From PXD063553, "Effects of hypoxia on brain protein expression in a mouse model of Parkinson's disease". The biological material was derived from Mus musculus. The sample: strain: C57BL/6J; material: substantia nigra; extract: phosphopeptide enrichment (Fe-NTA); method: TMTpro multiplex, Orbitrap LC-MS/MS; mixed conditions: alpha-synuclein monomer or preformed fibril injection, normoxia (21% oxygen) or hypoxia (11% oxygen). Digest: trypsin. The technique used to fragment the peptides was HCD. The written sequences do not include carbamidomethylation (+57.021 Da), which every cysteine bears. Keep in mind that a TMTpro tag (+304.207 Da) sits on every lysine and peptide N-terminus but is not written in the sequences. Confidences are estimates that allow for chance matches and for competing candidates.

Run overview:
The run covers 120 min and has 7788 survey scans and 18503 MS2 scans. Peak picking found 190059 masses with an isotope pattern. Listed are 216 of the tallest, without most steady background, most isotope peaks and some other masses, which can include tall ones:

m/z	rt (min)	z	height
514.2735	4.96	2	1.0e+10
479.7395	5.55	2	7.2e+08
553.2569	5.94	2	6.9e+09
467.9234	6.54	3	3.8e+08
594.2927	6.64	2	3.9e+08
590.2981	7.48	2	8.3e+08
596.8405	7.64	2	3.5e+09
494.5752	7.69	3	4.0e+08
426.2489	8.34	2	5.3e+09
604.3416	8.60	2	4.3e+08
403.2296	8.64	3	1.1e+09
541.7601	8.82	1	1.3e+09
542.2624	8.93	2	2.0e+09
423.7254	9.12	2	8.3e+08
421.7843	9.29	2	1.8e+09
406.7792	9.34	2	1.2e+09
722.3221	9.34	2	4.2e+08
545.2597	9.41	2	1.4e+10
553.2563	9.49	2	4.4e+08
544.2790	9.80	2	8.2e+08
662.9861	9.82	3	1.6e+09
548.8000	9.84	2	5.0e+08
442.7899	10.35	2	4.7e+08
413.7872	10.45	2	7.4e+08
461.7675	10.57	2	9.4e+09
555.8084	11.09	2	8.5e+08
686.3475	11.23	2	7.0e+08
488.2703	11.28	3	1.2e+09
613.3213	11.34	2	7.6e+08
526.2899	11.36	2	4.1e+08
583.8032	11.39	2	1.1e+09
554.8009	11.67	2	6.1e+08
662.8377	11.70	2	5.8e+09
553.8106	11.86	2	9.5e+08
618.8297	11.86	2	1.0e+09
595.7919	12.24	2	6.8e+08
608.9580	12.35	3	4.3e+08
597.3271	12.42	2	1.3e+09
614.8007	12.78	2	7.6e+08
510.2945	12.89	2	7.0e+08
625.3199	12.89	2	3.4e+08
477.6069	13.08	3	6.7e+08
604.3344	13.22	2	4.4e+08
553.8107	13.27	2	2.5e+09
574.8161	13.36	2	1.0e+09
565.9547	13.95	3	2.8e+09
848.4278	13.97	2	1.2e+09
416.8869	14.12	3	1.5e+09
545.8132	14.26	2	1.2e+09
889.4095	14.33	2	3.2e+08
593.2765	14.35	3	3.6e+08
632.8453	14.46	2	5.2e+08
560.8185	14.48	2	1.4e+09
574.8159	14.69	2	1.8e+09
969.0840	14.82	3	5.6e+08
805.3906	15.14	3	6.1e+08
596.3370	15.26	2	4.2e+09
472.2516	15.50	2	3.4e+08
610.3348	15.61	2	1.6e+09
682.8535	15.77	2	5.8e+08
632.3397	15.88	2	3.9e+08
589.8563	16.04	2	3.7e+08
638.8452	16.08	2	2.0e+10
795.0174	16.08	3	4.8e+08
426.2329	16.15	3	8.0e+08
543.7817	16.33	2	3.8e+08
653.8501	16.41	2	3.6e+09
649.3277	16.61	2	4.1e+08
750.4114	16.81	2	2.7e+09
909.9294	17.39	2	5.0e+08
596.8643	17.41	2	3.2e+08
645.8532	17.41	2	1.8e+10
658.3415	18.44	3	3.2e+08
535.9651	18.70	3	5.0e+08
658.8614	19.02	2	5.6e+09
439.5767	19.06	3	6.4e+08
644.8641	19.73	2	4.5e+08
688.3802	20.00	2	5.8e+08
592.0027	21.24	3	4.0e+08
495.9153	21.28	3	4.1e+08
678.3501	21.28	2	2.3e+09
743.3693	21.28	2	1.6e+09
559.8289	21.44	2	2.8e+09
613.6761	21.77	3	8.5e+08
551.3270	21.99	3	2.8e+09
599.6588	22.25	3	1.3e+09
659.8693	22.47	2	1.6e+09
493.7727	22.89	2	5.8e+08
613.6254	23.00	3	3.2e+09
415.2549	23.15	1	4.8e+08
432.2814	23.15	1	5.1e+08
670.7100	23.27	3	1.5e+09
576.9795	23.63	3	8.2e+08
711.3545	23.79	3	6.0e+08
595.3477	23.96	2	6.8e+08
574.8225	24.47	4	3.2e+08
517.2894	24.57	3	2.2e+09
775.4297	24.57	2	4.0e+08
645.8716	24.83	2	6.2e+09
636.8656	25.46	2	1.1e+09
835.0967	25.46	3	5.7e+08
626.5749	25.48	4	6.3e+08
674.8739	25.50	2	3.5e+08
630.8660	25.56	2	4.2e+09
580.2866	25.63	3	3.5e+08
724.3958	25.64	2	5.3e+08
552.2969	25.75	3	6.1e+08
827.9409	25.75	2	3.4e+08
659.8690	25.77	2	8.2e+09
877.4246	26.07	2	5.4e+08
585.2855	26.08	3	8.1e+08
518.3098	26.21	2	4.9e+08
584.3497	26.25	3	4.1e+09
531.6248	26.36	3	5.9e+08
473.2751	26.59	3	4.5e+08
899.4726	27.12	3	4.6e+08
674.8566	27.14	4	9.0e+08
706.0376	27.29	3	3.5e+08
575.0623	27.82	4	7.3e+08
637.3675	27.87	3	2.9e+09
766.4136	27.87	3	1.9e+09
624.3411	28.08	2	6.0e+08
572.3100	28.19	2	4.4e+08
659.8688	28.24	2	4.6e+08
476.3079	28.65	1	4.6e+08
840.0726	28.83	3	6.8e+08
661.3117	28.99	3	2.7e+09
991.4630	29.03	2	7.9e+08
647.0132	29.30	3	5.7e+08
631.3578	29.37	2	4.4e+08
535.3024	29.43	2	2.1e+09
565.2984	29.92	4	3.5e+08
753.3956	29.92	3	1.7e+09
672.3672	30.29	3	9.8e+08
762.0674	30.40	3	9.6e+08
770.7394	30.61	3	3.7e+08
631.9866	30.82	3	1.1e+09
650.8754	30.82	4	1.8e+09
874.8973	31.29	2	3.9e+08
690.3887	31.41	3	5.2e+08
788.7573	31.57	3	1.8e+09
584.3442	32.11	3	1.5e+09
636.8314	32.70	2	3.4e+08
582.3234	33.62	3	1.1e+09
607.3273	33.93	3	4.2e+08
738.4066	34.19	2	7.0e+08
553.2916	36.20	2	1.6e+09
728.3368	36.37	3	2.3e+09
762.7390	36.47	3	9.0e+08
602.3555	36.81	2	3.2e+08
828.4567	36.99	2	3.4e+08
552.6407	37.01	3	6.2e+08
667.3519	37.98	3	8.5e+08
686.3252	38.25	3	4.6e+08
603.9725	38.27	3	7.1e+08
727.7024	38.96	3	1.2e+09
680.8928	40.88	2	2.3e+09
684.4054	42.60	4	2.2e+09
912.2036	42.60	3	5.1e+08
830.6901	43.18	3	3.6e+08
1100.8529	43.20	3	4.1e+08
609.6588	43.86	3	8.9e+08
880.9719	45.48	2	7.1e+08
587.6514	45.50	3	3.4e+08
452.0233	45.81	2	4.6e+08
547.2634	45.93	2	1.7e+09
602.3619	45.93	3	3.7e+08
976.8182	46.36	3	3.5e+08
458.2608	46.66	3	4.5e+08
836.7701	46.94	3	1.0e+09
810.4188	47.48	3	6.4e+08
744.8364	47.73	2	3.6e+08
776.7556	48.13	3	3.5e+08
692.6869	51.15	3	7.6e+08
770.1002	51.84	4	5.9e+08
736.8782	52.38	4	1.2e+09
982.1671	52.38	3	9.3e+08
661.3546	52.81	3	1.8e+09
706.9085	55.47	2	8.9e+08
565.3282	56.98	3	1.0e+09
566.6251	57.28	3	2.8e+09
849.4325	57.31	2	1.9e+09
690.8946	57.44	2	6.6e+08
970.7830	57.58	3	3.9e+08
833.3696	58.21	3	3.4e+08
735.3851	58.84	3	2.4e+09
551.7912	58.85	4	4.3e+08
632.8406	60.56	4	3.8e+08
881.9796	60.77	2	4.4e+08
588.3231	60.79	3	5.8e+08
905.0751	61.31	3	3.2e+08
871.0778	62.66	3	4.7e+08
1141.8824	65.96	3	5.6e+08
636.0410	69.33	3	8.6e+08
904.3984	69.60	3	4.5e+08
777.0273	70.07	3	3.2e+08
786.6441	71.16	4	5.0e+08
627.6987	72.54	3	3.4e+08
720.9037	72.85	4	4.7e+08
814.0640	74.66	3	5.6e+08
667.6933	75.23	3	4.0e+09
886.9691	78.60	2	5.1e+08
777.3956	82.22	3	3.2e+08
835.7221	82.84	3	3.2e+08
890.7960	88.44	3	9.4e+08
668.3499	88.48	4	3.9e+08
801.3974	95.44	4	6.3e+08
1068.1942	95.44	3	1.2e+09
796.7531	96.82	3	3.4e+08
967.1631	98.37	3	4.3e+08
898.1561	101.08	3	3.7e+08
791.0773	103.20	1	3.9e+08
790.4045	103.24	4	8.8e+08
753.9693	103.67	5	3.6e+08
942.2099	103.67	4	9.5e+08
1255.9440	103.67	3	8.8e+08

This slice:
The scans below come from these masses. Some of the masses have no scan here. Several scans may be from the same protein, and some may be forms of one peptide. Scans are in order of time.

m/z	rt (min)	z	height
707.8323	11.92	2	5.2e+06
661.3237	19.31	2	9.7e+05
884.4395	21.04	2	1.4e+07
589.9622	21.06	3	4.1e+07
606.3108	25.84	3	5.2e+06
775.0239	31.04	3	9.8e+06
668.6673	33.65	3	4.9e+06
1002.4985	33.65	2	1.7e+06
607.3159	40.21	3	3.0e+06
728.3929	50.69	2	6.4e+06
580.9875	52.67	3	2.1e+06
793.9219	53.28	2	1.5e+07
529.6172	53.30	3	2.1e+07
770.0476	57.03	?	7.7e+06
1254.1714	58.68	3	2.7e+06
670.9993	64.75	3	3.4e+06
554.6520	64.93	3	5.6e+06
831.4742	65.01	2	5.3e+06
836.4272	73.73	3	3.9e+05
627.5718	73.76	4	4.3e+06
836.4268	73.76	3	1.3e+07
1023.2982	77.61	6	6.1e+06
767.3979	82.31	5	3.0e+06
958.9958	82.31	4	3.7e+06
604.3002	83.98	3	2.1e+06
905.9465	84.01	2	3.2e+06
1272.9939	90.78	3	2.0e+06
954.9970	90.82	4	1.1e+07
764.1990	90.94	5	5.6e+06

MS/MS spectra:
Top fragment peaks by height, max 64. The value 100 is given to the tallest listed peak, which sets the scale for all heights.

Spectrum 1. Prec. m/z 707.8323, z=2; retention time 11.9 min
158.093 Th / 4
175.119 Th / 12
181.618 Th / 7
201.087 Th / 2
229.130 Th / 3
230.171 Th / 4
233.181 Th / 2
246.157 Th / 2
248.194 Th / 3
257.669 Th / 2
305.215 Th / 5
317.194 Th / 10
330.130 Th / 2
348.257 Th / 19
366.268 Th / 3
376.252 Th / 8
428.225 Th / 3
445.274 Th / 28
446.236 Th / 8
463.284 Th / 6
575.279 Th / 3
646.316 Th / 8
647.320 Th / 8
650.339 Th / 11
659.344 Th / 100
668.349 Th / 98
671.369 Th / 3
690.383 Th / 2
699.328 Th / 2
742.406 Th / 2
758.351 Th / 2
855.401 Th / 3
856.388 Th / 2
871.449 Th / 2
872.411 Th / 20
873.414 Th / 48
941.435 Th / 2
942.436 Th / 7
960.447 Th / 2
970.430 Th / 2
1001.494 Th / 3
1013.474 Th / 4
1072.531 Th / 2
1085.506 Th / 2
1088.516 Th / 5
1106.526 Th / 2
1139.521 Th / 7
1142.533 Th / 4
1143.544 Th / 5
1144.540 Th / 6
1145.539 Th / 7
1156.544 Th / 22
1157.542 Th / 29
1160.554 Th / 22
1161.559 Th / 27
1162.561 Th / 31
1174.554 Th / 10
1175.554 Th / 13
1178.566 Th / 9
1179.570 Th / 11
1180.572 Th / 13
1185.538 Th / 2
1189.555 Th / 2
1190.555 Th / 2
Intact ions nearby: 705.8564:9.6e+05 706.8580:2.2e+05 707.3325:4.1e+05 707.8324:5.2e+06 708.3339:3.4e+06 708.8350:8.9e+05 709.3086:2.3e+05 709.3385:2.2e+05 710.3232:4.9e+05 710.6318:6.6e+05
Call: AS[+79.9663]PEAEEAAR (firm, 99%)
Fragment assignments: 158.093 is y1-NH3, 175.119 is y1, 229.130 is y2-NH3, 246.157 is y2, 305.215 is tag ion, 317.194 is y3, 330.130 is int. EAE, 348.257 is a1, 376.252 is b1, 428.225 is y4-H2O, 445.274 is b2-H3PO4, 446.236 is y4, 575.279 is y5, 646.316 is y6, 671.369 is b4-H3PO4, 742.406 is b5-H3PO4, 871.449 is b6-H3PO4, 872.411 is y8, 941.435 is y9-H3PO4

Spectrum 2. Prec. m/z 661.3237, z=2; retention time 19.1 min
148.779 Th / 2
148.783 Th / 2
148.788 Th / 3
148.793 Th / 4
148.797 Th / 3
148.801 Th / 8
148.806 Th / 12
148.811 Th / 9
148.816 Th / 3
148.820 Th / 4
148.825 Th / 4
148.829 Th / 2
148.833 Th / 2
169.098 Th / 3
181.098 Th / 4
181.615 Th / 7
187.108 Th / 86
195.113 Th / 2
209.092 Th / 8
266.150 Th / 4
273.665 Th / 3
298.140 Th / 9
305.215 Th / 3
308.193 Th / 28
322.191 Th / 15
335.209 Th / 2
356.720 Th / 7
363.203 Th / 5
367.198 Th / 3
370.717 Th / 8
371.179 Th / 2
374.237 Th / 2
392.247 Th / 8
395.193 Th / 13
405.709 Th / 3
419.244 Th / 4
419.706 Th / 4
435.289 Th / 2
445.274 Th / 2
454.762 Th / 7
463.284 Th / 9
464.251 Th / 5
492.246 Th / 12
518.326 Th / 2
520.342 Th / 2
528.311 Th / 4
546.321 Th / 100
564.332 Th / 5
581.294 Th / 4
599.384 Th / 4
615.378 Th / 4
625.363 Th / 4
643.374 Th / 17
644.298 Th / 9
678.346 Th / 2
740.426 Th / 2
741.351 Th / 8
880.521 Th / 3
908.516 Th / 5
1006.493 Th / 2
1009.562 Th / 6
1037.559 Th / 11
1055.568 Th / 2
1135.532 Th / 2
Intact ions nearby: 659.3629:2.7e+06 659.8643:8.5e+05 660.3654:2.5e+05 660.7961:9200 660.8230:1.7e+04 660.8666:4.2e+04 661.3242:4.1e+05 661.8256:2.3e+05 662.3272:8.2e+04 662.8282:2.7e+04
Call: SAT[+79.9663]PPPAEPA (firm, 99%)
Fragment assignments: 169.098 is y2-H2O, 187.108 is y2, 195.113 is int. PP, 266.150 is int. PPA, 298.140 is y3-H2O, 305.215 is tag ion, 363.203 is int. PPPA, 392.247 is b1, 395.193 is int. PPAE, 435.289 is a2, 445.274 is b2-H2O, 463.284 is b2, 492.246 is int. PPPAE, 546.321 is b3-H3PO4, 581.294 is y6, 643.374 is b4-H3PO4, 644.298 is b3, 678.346 is y7, 740.426 is b5-H3PO4, 741.351 is b4, 908.516 is b7-H3PO4, 1006.493 is b7, 1037.559 is b8-H3PO4, 1135.532 is b8

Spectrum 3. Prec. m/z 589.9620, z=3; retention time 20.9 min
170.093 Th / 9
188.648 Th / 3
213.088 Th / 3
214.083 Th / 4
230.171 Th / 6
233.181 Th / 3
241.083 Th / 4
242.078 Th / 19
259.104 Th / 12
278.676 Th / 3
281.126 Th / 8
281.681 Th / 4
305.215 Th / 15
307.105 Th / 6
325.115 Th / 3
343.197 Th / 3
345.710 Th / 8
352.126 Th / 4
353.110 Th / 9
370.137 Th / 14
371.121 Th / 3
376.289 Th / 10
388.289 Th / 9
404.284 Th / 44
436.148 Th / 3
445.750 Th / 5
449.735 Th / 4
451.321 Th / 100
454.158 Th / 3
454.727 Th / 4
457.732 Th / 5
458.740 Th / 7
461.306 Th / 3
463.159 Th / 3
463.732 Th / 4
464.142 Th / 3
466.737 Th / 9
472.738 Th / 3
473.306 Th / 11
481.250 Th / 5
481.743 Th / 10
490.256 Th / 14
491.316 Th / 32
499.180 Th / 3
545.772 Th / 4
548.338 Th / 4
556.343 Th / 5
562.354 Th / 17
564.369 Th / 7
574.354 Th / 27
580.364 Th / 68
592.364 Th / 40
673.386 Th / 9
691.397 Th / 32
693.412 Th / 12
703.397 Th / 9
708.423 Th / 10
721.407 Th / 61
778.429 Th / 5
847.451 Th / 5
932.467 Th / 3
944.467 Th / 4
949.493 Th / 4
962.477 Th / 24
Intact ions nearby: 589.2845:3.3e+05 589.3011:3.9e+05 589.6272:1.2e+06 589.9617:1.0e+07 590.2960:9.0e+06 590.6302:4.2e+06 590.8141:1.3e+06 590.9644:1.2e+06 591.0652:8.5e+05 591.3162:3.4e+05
Call: VSTEGS[+79.9663]DQEK (firm, 99%)
Fragment assignments: 281.681 is y2-H2O++, 305.215 is tag ion, 345.710 is y3-H2O++, 376.289 is a1, 404.284 is b1, 451.321 is y1, 473.306 is b2-H2O, 491.316 is b2, 562.354 is y2-H2O, 564.369 is a3, 574.354 is b3-H2O, 580.364 is y2, 592.364 is b3, 691.397 is y3-NH3, 693.412 is a4, 703.397 is b4-H2O, 708.423 is y3, 721.407 is b4, 778.429 is b5, 847.451 is b6-H3PO4, 949.493 is y6-H3PO4, 962.477 is b7-H3PO4

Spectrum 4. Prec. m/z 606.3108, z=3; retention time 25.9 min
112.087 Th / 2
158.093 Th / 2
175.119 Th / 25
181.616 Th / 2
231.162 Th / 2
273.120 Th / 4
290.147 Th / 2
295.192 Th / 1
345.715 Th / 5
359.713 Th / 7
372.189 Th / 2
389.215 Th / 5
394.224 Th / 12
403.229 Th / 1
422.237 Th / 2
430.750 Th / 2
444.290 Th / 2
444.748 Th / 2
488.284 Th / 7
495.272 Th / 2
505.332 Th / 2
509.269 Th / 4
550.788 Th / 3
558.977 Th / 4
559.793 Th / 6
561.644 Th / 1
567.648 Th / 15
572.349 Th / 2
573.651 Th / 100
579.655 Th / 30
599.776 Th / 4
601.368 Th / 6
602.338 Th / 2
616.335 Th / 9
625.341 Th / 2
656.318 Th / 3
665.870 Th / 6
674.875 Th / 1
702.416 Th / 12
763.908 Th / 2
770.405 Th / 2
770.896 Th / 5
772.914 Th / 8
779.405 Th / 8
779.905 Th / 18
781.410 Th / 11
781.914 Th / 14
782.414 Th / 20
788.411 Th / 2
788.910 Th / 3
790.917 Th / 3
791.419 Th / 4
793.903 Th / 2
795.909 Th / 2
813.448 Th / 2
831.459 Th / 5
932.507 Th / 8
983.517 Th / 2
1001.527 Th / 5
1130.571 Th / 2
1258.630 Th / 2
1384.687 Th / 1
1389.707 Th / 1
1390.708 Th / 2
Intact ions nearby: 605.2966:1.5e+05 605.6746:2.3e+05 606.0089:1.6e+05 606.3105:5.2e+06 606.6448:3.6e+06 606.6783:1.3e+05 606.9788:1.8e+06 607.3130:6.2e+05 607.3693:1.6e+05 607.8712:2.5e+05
Call: RQES[+79.9663]TETLVVDR (good, 95%)
Fragment assignments: 112.087 is Imm-R-NH3, 158.093 is y1-NH3, 175.119 is y1, 231.162 is b1++, 273.120 is y2-NH3, 290.147 is y2, 295.192 is b2++, 359.713 is b3++, 372.189 is y3-NH3, 389.215 is y3, 394.224 is b4-H3PO4++, 444.748 is b5-H3PO4++, 488.284 is y4, 509.269 is b6-H3PO4++, 559.793 is b7-H3PO4++, 572.349 is b2-NH3, 573.651 is p-H3PO4+++, 599.776 is b7-H2O++, 601.368 is y5, 616.335 is b8-H3PO4++, 656.318 is b8-H2O++, 665.870 is b9-H3PO4++, 702.416 is y6, 772.914 is b11-H3PO4++, 813.448 is y7-H2O, 831.459 is y7, 932.507 is y8, 1001.527 is y9-H3PO4, 1130.571 is y10-H3PO4, 1258.630 is y11-H3PO4

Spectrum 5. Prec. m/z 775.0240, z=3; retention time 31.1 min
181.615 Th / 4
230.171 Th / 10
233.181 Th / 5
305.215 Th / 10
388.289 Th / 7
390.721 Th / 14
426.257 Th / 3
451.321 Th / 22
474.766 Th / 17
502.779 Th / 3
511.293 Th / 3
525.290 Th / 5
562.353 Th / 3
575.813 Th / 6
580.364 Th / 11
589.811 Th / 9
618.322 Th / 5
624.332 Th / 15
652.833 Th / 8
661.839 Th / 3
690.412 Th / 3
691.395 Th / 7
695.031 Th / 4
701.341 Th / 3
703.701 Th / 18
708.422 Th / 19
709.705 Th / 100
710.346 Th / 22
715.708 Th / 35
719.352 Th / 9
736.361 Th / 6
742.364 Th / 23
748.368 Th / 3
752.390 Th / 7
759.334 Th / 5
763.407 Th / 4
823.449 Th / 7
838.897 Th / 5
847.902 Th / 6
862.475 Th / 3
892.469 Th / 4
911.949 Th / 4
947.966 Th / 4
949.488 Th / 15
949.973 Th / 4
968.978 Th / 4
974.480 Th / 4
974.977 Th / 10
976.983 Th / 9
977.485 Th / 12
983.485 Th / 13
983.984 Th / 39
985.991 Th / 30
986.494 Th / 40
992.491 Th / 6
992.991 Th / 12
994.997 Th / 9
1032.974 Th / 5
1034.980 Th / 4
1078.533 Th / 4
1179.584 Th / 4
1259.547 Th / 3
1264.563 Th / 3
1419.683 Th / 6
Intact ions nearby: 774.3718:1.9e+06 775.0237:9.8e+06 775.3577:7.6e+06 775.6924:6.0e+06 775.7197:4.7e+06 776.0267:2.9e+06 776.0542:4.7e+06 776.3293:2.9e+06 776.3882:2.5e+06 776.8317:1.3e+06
Compared with scan 3, the neutral mass is about 555.19 Da heavier. Recurring here: that scan's y1, y2 and y3.
Call: GFDRVS[+79.9663]TEGS[+79.9663]DQEK (firm, 98%)
Fragment assignments: 305.215 is tag ion, 390.721 is b4++, 451.321 is y1, 474.766 is b6-H3PO4++, 525.290 is b7-H3PO4++, 562.353 is y2-H2O, 580.364 is y2, 589.811 is b8-H3PO4++, 618.322 is b9-H3PO4++, 624.332 is b3, 690.412 is y3-H2O, 691.395 is y3-NH3, 708.422 is y3, 742.364 is p-H3PO4+++, 759.334 is b11-H3PO4++, 763.407 is b4-NH3, 823.449 is y4, 862.475 is b5-NH3, 892.469 is y5-H3PO4, 949.488 is y6-H3PO4, 1078.533 is y7-H3PO4, 1179.584 is y8-H3PO4

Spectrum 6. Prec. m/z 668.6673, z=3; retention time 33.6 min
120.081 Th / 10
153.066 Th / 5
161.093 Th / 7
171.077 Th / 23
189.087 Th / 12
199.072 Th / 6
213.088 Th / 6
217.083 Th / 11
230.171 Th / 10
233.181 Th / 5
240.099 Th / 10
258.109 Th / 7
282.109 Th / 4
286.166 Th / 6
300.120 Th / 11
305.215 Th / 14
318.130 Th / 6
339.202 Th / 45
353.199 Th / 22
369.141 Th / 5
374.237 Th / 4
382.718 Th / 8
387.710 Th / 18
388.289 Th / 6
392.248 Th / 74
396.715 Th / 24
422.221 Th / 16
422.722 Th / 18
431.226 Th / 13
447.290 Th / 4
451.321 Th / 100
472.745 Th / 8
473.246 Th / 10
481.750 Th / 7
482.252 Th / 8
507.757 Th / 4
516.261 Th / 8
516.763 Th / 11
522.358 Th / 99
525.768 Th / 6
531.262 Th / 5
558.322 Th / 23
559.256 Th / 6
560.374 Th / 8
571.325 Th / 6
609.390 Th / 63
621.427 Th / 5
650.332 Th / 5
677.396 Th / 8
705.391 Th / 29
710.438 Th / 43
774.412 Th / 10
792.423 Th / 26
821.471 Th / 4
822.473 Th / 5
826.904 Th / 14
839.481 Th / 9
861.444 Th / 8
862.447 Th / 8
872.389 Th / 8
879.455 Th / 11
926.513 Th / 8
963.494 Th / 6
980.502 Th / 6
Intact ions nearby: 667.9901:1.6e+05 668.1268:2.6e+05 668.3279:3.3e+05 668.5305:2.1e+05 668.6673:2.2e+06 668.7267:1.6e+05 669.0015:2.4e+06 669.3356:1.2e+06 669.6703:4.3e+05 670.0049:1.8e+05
Call: SPS[+79.9663]FSSTSETSAK (good, 90%); or S[+79.9663]PSFSSTSETSAK (speculative, 5%)
Fragment assignments, taking the likeliest candidate: 120.081 is Imm-F, 161.093 is int. ST-CO, 171.077 is int. ST-H2O, 189.087 is int. ST, 199.072 is int. SE-H2O, 217.083 is int. SE, 300.120 is int. TSE-H2O, 305.215 is tag ion, 318.130 is int. TSE, 392.248 is b1, 451.321 is y1, 522.358 is y2, 558.322 is b3-H3PO4, 609.390 is y3, 705.391 is b4-H3PO4, 710.438 is y4, 792.423 is b5-H3PO4, 821.471 is y5-H2O, 839.481 is y5, 872.389 is b5-H2O, 879.455 is b6-H3PO4, 926.513 is y6, 980.502 is b7-H3PO4

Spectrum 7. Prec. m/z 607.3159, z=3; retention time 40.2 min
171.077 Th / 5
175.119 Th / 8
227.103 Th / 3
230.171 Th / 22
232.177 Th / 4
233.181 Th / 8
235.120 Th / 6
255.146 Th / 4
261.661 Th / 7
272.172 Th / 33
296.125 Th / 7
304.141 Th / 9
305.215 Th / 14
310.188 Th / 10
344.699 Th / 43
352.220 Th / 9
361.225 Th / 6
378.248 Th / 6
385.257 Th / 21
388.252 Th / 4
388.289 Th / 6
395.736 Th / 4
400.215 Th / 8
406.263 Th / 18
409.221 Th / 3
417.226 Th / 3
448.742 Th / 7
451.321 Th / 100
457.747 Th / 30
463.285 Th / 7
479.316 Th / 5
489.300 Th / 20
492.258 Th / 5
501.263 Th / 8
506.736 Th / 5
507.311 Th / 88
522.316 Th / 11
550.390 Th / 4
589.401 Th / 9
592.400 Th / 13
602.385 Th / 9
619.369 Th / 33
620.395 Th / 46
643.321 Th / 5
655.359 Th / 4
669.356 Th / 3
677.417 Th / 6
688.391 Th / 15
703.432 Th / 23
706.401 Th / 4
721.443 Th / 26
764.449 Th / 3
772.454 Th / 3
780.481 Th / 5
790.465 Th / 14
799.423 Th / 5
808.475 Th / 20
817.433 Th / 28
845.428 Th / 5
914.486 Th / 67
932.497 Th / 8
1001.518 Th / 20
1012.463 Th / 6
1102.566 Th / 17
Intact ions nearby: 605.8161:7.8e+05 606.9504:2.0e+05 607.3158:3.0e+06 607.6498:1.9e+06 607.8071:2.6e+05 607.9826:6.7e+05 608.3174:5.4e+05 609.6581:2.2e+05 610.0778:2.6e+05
Call: TTITSPES[+79.9663]PHLPR (firm, 99%)
Fragment assignments: 175.119 is y1, 227.103 is int. PE, 235.120 is int. PH, 255.146 is y2-NH3, 261.661 is y4++, 272.172 is y2, 305.215 is tag ion, 310.188 is y5++, 344.699 is y6-H3PO4++, 385.257 is y3, 406.263 is b1, 409.221 is y7-H3PO4++, 457.747 is y8-H3PO4++, 479.316 is a2, 489.300 is b2-H2O, 501.263 is y9-H3PO4++, 506.736 is y8++, 507.311 is b2, 522.316 is y4, 592.400 is a3, 602.385 is b3-H2O, 619.369 is y5, 620.395 is b3, 669.356 is b10-H3PO4++, 688.391 is y6-H3PO4, 703.432 is b4-H2O, 721.443 is b4, 780.481 is a5, 790.465 is b5-H2O, 808.475 is b5, 817.433 is y7-H3PO4, 914.486 is y8-H3PO4, 1001.518 is y9-H3PO4, 1012.463 is y8, 1102.566 is y10-H3PO4

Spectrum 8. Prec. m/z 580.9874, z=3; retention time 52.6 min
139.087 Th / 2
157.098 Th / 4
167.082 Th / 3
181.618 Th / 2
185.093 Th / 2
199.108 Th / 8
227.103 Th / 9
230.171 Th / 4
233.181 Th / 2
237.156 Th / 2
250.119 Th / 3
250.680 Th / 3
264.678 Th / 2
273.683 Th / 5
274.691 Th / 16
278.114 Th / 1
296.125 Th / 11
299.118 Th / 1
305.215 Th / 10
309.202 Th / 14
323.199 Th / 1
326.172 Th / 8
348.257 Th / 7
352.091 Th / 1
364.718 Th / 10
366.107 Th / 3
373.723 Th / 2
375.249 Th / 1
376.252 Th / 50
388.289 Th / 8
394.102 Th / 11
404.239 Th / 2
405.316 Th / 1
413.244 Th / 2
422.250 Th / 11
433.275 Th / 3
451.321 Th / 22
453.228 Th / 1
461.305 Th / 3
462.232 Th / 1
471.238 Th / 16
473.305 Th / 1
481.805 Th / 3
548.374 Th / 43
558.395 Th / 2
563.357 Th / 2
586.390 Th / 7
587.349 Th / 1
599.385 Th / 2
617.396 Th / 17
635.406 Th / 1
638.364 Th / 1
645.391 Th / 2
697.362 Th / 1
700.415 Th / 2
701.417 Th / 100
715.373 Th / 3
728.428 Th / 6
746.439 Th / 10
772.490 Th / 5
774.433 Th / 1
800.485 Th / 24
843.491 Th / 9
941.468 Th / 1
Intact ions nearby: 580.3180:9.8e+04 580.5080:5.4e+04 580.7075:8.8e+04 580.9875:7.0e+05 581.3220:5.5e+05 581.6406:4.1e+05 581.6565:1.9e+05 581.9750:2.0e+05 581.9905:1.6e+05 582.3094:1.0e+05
Call: APLDVPES[+79.9663]PK (firm, 99%)
Fragment assignments: 199.108 is int. PE-CO, 227.103 is int. PE, 274.691 is y2++, 305.215 is tag ion, 309.202 is y3-H3PO4++, 326.172 is int. PLD, 348.257 is a1, 373.723 is y4-H3PO4++, 376.252 is b1, 394.102 is int. PES[+79.9663], 422.250 is y5-H3PO4++, 451.321 is y1, 462.232 is y5-H2O++, 471.238 is y5++, 473.305 is b2, 548.374 is y2, 558.395 is a3, 586.390 is b3, 617.396 is y3-H3PO4, 697.362 is y3-H2O, 701.417 is b4, 715.373 is y3, 746.439 is y4-H3PO4, 772.490 is a5, 800.485 is b5, 843.491 is y5-H3PO4, 941.468 is y5

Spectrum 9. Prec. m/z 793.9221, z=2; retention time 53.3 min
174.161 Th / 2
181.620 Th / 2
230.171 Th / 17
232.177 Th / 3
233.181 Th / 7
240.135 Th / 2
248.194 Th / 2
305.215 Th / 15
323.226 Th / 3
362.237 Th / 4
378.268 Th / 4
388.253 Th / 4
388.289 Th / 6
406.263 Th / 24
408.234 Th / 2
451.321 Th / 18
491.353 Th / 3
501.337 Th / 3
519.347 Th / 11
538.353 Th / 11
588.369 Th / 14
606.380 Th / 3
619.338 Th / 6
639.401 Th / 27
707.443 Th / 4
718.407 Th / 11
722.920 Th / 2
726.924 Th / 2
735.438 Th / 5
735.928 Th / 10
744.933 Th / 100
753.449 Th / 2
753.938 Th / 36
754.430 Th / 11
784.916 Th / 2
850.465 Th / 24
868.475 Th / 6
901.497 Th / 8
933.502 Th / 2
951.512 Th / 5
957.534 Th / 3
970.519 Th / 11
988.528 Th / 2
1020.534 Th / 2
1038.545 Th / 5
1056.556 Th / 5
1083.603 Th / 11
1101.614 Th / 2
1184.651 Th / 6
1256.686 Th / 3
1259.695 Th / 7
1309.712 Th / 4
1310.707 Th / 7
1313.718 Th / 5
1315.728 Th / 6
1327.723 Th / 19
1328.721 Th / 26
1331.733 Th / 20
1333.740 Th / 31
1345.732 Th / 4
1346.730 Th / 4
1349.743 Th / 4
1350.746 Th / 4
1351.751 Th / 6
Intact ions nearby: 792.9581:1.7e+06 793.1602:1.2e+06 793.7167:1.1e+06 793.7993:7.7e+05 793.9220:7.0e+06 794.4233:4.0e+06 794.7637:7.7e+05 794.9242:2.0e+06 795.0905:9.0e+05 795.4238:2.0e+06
Call: TLS[+79.9663]FDTSK (firm, 99%)
Fragment assignments: 305.215 is tag ion, 378.268 is a1, 406.263 is b1, 451.321 is y1, 491.353 is a2, 501.337 is b2-H2O, 519.347 is b2, 538.353 is y2, 588.369 is b3-H3PO4, 639.401 is y3, 735.438 is b4-H3PO4, 744.933 is p-H3PO4++, 754.430 is y4, 784.916 is p-H2O++, 850.465 is b5-H3PO4, 901.497 is y5, 951.512 is b6-H3PO4, 970.519 is y6-H3PO4, 1038.545 is b7-H3PO4, 1083.603 is y7-H3PO4

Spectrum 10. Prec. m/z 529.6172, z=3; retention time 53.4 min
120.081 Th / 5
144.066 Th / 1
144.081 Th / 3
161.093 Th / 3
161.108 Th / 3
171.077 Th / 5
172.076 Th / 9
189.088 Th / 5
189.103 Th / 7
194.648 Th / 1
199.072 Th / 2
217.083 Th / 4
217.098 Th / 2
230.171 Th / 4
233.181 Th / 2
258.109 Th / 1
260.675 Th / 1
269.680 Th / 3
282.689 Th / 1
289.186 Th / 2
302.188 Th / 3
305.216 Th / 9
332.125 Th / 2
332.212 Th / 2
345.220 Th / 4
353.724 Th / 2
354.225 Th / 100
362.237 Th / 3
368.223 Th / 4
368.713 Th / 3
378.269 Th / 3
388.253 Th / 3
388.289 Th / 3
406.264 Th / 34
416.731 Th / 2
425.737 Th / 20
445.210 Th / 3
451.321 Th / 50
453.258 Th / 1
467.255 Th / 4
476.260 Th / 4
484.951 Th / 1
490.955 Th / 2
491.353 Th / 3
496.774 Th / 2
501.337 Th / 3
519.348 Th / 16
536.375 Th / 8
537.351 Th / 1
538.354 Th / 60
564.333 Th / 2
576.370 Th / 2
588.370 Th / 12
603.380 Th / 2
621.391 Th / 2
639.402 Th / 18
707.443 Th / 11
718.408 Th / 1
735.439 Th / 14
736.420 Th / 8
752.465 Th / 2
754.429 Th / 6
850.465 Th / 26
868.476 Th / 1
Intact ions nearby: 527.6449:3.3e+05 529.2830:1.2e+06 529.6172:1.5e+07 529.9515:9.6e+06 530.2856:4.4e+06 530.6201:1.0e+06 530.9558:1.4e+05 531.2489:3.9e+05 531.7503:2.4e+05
The same neutral mass as scan 9, at another charge and at about the same time. Recurring here: scan 9's b1, b2, y1, y2, y3 and y4.
Call: TLS[+79.9663]FDTSK (firm, 99%)
Fragment assignments: 120.081 is Imm-F, 161.093 is int. TS-CO, 171.077 is int. TS-H2O, 189.088 is int. TS, 199.072 is int. DT-H2O, 217.083 is int. DT, 260.675 is y2-H2O++, 269.680 is y2++, 305.216 is tag ion, 368.713 is y4-H2O++, 378.269 is a1, 406.264 is b1, 451.321 is y1, 491.353 is a2, 501.337 is b2-H2O, 519.348 is b2, 538.354 is y2, 588.370 is b3-H3PO4, 621.391 is y3-H2O, 639.402 is y3, 735.439 is b4-H3PO4, 736.420 is y4-H2O, 754.429 is y4, 850.465 is b5-H3PO4

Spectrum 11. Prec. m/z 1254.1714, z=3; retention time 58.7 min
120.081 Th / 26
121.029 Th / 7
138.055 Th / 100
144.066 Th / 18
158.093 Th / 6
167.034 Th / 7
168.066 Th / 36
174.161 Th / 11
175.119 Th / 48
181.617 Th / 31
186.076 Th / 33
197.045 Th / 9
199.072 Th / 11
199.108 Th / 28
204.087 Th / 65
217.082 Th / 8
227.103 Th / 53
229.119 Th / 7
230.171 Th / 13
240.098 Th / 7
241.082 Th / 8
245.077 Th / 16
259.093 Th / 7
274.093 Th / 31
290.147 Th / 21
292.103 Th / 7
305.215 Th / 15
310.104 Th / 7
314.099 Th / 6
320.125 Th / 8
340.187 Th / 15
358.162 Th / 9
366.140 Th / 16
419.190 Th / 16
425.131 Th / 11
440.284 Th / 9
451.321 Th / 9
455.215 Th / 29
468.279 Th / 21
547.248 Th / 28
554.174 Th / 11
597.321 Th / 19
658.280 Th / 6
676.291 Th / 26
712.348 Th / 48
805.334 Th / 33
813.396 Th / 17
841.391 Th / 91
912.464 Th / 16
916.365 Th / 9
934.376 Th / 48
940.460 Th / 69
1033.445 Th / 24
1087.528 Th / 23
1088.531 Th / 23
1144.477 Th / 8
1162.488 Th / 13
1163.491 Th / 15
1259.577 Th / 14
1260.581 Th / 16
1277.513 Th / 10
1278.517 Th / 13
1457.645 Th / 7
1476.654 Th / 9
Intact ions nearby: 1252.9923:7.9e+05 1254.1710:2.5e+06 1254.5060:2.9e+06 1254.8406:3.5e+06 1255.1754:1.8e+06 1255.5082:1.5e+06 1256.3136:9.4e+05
Call: YEDEVFGDS[+79.9663]EPELDEESEDEVEEEQEDR (tentative, 55%); or YEDEVFGDSEPELDEES[+79.9663]EDEVEEEQEDR (tentative, 40%)
Fragment assignments, taking the likeliest candidate: 120.081 is Imm-F, 158.093 is y1-NH3, 175.119 is y1, 199.072 is int. ES-H2O, 199.108 is int. EP-CO, 217.082 is int. ES, 227.103 is int. EP, 229.119 is int. EV, 241.082 is int. EE-H2O, 245.077 is int. ED, 259.093 is int. EE, 290.147 is y2, 305.215 is tag ion, 320.125 is int. FGD, 340.187 is int. PEL, 358.162 is int. ELD, 419.190 is y3, 440.284 is a1, 455.215 is int. PELD, 468.279 is b1, 547.248 is y4, 597.321 is b2, 658.280 is y5-H2O, 676.291 is y5, 712.348 is b3, 805.334 is y6, 813.396 is a4, 841.391 is b4, 912.464 is a5, 916.365 is y7-H2O, 934.376 is y7, 940.460 is b5, 1033.445 is y8, 1087.528 is b6, 1088.531 is b6 M+1, 1144.477 is y9-H2O, 1162.488 is y9, 1163.491 is y9 M+1, 1259.577 is b8, 1260.581 is b8 M+1, 1277.513 is y10, 1278.517 is y10 M+1, 1457.645 is b10-H3PO4

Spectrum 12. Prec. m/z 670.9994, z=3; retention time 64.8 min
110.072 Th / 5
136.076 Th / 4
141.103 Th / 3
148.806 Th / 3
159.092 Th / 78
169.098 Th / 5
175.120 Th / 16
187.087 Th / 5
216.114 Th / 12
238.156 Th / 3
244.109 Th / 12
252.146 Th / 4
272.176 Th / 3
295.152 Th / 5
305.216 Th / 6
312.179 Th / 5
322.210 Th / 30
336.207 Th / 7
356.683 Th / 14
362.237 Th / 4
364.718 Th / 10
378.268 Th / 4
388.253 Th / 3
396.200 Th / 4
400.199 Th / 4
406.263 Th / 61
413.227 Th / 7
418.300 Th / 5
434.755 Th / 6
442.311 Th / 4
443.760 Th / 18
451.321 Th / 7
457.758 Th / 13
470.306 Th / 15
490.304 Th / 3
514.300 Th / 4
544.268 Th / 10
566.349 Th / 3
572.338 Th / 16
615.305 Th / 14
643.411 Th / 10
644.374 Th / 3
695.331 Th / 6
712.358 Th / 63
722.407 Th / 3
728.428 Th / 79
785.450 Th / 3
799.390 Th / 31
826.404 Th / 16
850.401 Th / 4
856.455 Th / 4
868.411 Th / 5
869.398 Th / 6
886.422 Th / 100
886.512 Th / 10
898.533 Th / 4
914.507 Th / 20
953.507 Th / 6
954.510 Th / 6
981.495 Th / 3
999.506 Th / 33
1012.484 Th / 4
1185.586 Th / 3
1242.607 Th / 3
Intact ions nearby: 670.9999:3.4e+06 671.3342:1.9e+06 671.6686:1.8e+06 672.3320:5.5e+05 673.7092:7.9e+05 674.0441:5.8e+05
Call: TPS[+79.9663]VGWLSSPAMTHR (good, 95%)
Fragment assignments: 110.072 is Imm-H, 141.103 is int. PA-CO, 159.092 is Imm-W, 169.098 is int. PA, 175.120 is y1, 216.114 is int. GW-CO, 244.109 is int. GW, 295.152 is y2-NH3, 305.216 is tag ion, 312.179 is y2, 356.683 is y6++, 378.268 is a1, 396.200 is y3-NH3, 400.199 is y7++, 406.263 is b1, 413.227 is y3, 544.268 is y4, 572.338 is b3-H3PO4, 615.305 is y5, 695.331 is y6-NH3, 712.358 is y6, 728.428 is b5-H3PO4, 799.390 is y7, 826.404 is b5, 868.411 is y8-H2O, 869.398 is y8-NH3, 886.422 is y8, 914.507 is b6-H3PO4, 981.495 is y9-H2O, 999.506 is y9, 1012.484 is b6, 1185.586 is y10, 1242.607 is y11

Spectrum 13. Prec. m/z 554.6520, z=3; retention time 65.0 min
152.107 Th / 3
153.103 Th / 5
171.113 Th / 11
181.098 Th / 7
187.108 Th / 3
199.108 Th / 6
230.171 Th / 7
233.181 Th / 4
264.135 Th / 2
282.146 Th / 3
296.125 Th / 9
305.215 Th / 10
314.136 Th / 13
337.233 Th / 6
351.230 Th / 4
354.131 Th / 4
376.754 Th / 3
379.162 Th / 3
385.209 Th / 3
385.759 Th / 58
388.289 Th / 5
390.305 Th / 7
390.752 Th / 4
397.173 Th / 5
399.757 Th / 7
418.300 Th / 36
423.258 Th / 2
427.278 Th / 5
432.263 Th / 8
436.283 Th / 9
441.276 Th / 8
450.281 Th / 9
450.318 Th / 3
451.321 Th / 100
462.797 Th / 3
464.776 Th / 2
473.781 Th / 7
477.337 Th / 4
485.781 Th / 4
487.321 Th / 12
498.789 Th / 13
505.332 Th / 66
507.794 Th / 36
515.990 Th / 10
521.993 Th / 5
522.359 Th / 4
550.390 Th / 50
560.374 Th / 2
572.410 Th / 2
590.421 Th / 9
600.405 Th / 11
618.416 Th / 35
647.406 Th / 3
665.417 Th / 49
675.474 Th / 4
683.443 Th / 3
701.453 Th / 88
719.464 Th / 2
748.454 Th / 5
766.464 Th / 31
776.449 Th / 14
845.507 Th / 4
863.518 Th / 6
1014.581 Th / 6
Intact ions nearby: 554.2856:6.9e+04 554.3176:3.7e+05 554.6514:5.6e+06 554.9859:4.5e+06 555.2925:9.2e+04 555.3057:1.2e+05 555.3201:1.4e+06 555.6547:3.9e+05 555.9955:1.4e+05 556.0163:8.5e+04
Call: LSLT[+79.9663]PTDVK (firm, 99%)
Fragment assignments: 171.113 is int. PT-CO, 181.098 is int. PT-H2O, 199.108 is int. PT, 296.125 is int. PTD-H2O, 305.215 is tag ion, 314.136 is int. PTD, 390.305 is a1, 418.300 is b1, 423.258 is y5-H2O++, 432.263 is y5++, 451.321 is y1, 473.781 is y6-H3PO4++, 477.337 is a2, 487.321 is b2-H2O, 505.332 is b2, 521.993 is p-H3PO4+++, 550.390 is y2, 590.421 is a3, 600.405 is b3-H2O, 618.416 is b3, 647.406 is y3-H2O, 665.417 is y3, 701.453 is b4-H3PO4, 748.454 is y4-H2O, 766.464 is y4, 845.507 is y5-H2O, 863.518 is y5, 1014.581 is b7-H3PO4

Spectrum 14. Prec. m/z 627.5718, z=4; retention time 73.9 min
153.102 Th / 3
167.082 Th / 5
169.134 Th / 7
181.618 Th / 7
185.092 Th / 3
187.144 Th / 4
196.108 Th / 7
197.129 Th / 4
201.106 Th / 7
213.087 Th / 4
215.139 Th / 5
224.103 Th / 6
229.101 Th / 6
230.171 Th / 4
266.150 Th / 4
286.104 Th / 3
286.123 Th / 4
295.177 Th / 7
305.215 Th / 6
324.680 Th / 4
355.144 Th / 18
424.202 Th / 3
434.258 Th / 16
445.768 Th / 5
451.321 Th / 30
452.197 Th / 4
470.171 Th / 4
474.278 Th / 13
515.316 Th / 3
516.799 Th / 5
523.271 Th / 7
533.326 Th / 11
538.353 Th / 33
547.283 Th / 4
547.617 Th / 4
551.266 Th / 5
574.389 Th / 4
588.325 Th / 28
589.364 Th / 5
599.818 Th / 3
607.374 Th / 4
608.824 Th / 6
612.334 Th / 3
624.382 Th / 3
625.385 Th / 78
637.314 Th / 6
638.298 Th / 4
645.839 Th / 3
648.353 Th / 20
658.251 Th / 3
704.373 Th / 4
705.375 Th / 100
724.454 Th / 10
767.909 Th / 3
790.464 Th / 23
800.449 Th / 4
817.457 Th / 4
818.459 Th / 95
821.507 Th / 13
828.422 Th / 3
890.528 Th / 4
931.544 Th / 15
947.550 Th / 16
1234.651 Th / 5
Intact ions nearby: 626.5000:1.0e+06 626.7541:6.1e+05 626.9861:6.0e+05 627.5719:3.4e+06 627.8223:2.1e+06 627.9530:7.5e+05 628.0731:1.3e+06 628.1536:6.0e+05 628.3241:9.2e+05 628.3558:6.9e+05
Call: EVDGLLTSDPMGS[+79.9663]PVSSK (firm, 99%)
Fragment assignments: 169.134 is int. PV-CO, 185.092 is int. DP-CO, 187.144 is int. LT-CO, 197.129 is int. PV, 201.106 is int. PM-CO, 213.087 is int. DP, 215.139 is int. LT, 229.101 is int. PM, 286.123 is int. PMG, 305.215 is tag ion, 434.258 is b1, 445.768 is y6-H3PO4++, 451.321 is y1, 474.278 is y7-H3PO4++, 515.316 is b2-H2O, 523.271 is y7++, 533.326 is b2, 538.353 is y2, 588.325 is y9-H3PO4++, 607.374 is y3-H2O, 625.385 is y3, 637.314 is y9++, 645.839 is y10-H3PO4++, 648.353 is b3, 705.375 is b4, 724.454 is y4, 790.464 is a5, 800.449 is b5-H2O, 818.459 is b5, 821.507 is y5, 890.528 is y6-H3PO4, 931.544 is b6, 947.550 is y7-H3PO4, 1234.651 is b9

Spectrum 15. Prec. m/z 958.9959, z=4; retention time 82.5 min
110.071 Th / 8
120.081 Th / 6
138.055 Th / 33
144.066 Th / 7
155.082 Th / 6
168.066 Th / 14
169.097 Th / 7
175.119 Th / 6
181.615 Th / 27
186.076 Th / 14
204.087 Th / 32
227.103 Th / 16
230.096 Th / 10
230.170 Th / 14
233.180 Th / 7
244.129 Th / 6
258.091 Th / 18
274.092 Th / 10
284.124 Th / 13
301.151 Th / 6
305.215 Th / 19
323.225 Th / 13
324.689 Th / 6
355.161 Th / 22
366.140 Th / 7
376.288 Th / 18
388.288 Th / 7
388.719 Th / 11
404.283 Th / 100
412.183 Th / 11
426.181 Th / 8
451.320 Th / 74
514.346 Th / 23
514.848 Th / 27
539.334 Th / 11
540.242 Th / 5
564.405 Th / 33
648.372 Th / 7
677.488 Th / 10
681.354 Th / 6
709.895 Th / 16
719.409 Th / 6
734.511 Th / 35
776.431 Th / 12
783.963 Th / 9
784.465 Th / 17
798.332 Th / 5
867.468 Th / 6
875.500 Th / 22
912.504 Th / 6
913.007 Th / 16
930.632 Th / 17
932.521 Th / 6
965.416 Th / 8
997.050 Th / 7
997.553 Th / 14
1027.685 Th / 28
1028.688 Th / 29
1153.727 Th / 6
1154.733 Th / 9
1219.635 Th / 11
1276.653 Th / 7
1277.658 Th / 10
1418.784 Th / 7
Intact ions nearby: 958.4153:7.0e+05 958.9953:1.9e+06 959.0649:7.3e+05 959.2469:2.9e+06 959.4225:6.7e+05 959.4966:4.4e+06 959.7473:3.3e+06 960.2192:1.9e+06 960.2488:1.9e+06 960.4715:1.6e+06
Call: VPM[+15.9949]AGVGGTEGPEQLPAPCPSQTGS[+79.9663]PPVGLIK (good, 90%)
Fragment assignments: 155.082 is int. GP, 169.097 is int. PA, 227.103 is int. PE, 230.096 is int. PC-CO, 258.091 is int. PC, 284.124 is int. EGP, 305.215 is tag ion, 355.161 is int. PEQ, 376.288 is a1, 404.283 is b1, 412.183 is int. GPEQ, 426.181 is int. PAPC, 451.320 is y1, 514.346 is y7++, 514.848 is y7++ M+1, 564.405 is y2, 648.372 is b3, 677.488 is y3, 719.409 is b4, 734.511 is y4, 776.431 is b5, 783.963 is y13-H3PO4++, 875.500 is b6, 912.504 is y15-H3PO4++, 930.632 is y6, 932.521 is b7, 1027.685 is y7, 1028.688 is y7 M+1, 1153.727 is y9-H3PO4, 1219.635 is b10, 1276.653 is b11, 1277.658 is b11 M+1

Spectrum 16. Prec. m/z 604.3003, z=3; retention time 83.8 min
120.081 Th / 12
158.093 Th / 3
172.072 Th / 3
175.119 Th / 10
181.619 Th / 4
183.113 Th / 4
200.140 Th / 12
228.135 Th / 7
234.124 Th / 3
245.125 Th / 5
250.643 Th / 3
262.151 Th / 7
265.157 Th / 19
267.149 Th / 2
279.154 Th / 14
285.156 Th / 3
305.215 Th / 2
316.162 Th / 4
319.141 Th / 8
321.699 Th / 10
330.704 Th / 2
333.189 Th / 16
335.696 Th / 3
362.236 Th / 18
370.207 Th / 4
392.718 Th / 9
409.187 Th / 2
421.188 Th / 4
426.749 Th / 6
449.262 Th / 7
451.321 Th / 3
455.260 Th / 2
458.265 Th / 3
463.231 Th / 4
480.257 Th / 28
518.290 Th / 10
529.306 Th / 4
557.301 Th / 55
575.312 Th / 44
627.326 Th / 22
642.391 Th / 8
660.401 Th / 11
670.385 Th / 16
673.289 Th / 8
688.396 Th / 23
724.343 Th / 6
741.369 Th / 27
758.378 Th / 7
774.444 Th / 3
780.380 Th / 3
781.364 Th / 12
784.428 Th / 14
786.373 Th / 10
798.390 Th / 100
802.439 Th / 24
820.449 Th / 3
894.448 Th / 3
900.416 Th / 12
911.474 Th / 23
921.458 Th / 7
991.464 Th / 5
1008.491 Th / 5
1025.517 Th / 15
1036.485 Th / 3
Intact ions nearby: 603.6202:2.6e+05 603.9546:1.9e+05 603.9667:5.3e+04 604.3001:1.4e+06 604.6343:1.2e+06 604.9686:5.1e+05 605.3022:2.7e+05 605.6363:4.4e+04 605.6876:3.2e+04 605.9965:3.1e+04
Call: GSS[+79.9663]GLNLGNFFASR (good, 90%); or GS[+79.9663]SGLNLGNFFASR (speculative, 5%)
Fragment assignments, taking the likeliest candidate: 120.081 is Imm-F, 158.093 is y1-NH3, 172.072 is int. GN, 175.119 is y1, 200.140 is int. LN-CO, 228.135 is int. LN, 245.125 is y2-NH3, 262.151 is y2, 285.156 is int. GLN, 305.215 is tag ion, 316.162 is y3-NH3, 319.141 is int. GNF, 333.189 is y3, 362.236 is b1, 409.187 is int. NFF, 463.231 is y4-NH3, 480.257 is y4, 518.290 is b3-H3PO4, 575.312 is b4-H3PO4, 627.326 is y5, 673.289 is b4, 688.396 is b5-H3PO4, 724.343 is y6-NH3, 741.369 is y6, 758.378 is a5, 780.380 is y7-H2O, 781.364 is y7-NH3, 786.373 is b5, 798.390 is y7, 802.439 is b6-H3PO4, 894.448 is y8-NH3, 900.416 is b6, 911.474 is y8, 1008.491 is y9-NH3, 1025.517 is y9

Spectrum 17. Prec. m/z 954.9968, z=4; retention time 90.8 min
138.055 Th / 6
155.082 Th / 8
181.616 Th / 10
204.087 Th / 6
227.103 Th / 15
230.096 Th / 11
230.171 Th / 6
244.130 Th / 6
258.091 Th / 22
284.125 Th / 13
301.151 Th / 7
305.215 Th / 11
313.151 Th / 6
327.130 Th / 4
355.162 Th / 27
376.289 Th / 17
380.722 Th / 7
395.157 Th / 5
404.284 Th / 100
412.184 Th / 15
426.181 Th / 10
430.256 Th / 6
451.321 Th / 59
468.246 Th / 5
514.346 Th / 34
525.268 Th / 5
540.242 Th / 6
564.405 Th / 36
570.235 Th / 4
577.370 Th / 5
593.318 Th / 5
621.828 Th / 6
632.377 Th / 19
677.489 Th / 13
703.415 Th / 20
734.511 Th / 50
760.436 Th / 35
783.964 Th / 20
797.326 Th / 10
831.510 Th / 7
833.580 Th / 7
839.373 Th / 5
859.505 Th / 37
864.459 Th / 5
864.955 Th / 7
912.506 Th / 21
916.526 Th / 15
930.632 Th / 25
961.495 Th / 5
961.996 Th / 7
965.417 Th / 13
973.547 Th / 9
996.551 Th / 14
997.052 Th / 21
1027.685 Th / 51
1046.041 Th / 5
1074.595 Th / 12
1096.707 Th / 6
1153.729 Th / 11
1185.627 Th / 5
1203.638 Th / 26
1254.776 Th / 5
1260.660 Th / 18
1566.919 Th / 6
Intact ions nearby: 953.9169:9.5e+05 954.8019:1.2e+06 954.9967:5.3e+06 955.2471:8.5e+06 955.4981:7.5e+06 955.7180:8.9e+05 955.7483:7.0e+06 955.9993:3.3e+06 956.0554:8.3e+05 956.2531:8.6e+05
Compared with scan 15, this peptide measures about 16.00 Da lighter. Shared peaks include scan 15's b1, y1, y2, y3, y4, y6, y7 and y7++. Moved by the same mass: scan 15's b3 to 632.377, b4 to 703.415, b5 to 760.436, b6 to 859.505, b7 to 916.526.
Call: VPMAGVGGTEGPEQLPAPCPSQTGS[+79.9663]PPVGLIK (firm, 99%)
Fragment assignments: 155.082 is int. GP, 227.103 is int. PE, 230.096 is int. PC-CO, 258.091 is int. PC, 284.125 is int. EGP, 305.215 is tag ion, 313.151 is int. PSQ, 355.162 is int. PEQ, 376.289 is a1, 404.284 is b1, 412.184 is int. GPEQ, 426.181 is int. PAPC, 451.321 is y1, 468.246 is int. PEQL, 514.346 is y7++, 564.405 is y2, 570.235 is int. PCPSQ, 577.370 is y9-H3PO4++, 632.377 is b3, 677.489 is y3, 703.415 is b4, 734.511 is y4, 760.436 is b5, 783.964 is y13-H3PO4++, 831.510 is a6, 833.580 is y5, 859.505 is b6, 912.506 is y15-H3PO4++, 916.526 is b7, 930.632 is y6, 961.495 is y15++, 961.996 is y15++ M+1, 973.547 is b8, 996.551 is y17-H3PO4++, 997.052 is y17-H3PO4++ M+1, 1027.685 is y7, 1074.595 is b9, 1096.707 is y8-H3PO4, 1153.729 is y9-H3PO4, 1185.627 is b10-H2O, 1203.638 is b10, 1254.776 is y10-H3PO4, 1260.660 is b11, 1566.919 is y13-H3PO4

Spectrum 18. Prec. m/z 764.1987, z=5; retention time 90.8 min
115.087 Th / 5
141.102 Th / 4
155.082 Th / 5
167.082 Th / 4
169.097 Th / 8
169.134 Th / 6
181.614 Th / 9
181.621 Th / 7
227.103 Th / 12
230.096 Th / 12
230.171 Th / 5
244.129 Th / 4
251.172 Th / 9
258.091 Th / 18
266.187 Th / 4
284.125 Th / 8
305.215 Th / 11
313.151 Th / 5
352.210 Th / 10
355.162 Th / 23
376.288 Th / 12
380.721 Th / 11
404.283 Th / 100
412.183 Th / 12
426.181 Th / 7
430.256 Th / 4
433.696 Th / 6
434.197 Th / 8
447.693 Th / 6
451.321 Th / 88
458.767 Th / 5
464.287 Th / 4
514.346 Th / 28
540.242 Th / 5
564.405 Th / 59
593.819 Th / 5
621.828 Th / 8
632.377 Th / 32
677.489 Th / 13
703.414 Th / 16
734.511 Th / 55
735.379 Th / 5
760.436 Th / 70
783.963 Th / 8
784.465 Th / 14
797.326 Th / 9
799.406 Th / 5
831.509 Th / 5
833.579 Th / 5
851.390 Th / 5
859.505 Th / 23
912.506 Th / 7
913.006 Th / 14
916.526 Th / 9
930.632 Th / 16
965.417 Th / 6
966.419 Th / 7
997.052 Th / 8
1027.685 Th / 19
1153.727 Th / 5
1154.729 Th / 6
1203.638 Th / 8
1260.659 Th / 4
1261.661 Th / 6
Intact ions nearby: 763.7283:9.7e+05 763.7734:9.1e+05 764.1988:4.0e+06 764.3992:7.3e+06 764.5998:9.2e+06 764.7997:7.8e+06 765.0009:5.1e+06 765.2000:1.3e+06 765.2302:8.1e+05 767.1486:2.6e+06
The same neutral mass as scan 17, in a different charge state and at about the same time. The peaks in common include scan 17's y1, y2, y3, y4, y5, y6, y7 and y7++.
Call: VPMAGVGGTEGPEQLPAPCPSQTGS[+79.9663]PPVGLIK (good, 90%); or VPMAGVGGTEGPEQLPAPCPS[+79.9663]QTGSPPVGLIK (speculative, 5%)
Fragment assignments, taking the likeliest candidate: 141.102 is int. PA-CO, 155.082 is int. GP, 169.097 is int. PA, 227.103 is int. PE, 230.096 is int. PC-CO, 258.091 is int. PC, 284.125 is int. EGP, 305.215 is tag ion, 313.151 is int. PSQ, 355.162 is int. PEQ, 376.288 is a1, 404.283 is b1, 412.183 is int. GPEQ, 426.181 is int. PAPC, 451.321 is y1, 464.287 is int. PPVGL, 514.346 is y7++, 564.405 is y2, 632.377 is b3, 677.489 is y3, 703.414 is b4, 734.511 is y4, 760.436 is b5, 783.963 is y13-H3PO4++, 784.465 is y13-H3PO4++ M+1, 831.509 is a6, 833.579 is y5, 859.505 is b6, 912.506 is y15-H3PO4++, 913.006 is y15-H3PO4++ M+1, 916.526 is b7, 930.632 is y6, 1027.685 is y7, 1153.727 is y9-H3PO4, 1154.729 is y9-H3PO4 M+1, 1203.638 is b10, 1260.659 is b11, 1261.661 is b11 M+1

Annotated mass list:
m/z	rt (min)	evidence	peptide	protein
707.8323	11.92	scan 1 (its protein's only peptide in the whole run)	AS[+79.9663]PEAEEAAR	Spred3 (rests on one peptide)
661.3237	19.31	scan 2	SAT[+79.9663]PPPAEPA	G3bp2
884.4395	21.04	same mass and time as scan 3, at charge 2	VSTEGS[+79.9663]DQEK	Pam
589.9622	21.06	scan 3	VSTEGS[+79.9663]DQEK	Pam
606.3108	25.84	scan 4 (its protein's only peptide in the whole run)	RQES[+79.9663]TETLVVDR	Traf3ip1 (rests on one peptide)
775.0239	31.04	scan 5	GFDRVS[+79.9663]TEGS[+79.9663]DQEK	Pam
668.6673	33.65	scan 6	SPS[+79.9663]FSSTSETSAK (site uncertain)	Trappc12
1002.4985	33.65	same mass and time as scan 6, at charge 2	SPS[+79.9663]FSSTSETSAK (site uncertain)	Trappc12
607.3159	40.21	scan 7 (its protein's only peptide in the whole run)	TTITSPES[+79.9663]PHLPR	Arhgef4 (rests on one peptide)
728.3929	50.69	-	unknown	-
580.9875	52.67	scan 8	APLDVPES[+79.9663]PK	Trappc12
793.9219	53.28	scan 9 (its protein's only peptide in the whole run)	TLS[+79.9663]FDTSK	Rab11fip2 (rests on one peptide)
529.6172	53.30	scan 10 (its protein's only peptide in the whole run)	TLS[+79.9663]FDTSK	Rab11fip2 (rests on one peptide)
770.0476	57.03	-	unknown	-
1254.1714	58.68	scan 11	YEDEVFGDS[+79.9663]EPELDEESEDEVEEEQEDR (site uncertain)	G3bp2
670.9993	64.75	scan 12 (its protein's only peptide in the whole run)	TPS[+79.9663]VGWLSSPAMTHR	Slc4a4 (rests on one peptide)
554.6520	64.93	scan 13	LSLT[+79.9663]PTDVK	Atxn2l
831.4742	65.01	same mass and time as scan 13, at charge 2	LSLT[+79.9663]PTDVK	Atxn2l
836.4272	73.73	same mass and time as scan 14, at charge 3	EVDGLLTSDPMGS[+79.9663]PVSSK	Atxn2l
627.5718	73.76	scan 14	EVDGLLTSDPMGS[+79.9663]PVSSK	Atxn2l
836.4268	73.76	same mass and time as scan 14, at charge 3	EVDGLLTSDPMGS[+79.9663]PVSSK	Atxn2l
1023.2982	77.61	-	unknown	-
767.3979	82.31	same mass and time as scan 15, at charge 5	VPM[+15.9949]AGVGGTEGPEQLPAPCPSQTGS[+79.9663]PPVGLIK	Atxn2l
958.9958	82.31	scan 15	VPM[+15.9949]AGVGGTEGPEQLPAPCPSQTGS[+79.9663]PPVGLIK	Atxn2l
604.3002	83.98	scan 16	GSS[+79.9663]GLNLGNFFASR (site uncertain)	Pam
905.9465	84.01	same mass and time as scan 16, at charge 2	GSS[+79.9663]GLNLGNFFASR (site uncertain)	Pam
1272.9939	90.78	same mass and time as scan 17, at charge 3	VPMAGVGGTEGPEQLPAPCPSQTGS[+79.9663]PPVGLIK	Atxn2l
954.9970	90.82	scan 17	VPMAGVGGTEGPEQLPAPCPSQTGS[+79.9663]PPVGLIK	Atxn2l
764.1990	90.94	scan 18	VPMAGVGGTEGPEQLPAPCPSQTGS[+79.9663]PPVGLIK (site uncertain)	Atxn2l

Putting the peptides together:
- Scans 2 and 11: 2 peptides of Ras GTPase-activating protein-binding protein 2 (G3bp2, Q3U931). These scans cover residues 133-160 and 225-234 of its 448 residues.
- Scans 3, 5 and 16: 3 peptides of Peptidyl-glycine alpha-amidating monooxygenase (Pam, P97467). These scans cover residues 923-936 and 943-956 of its 979 residues.
- Scans 6 and 8: 2 peptides of Trafficking protein particle complex subunit 12 (Trappc12, Q8K2L8). These scans cover residues 232-244 and 331-340 of its 797 residues.
- Scans 13, 14, 15, 17 and 18: 3 peptides of Ataxin-2-like protein (Atxn2l, Q7TQH0). These scans cover residues 502-510, 585-602 and 613-644 of its 1049 residues.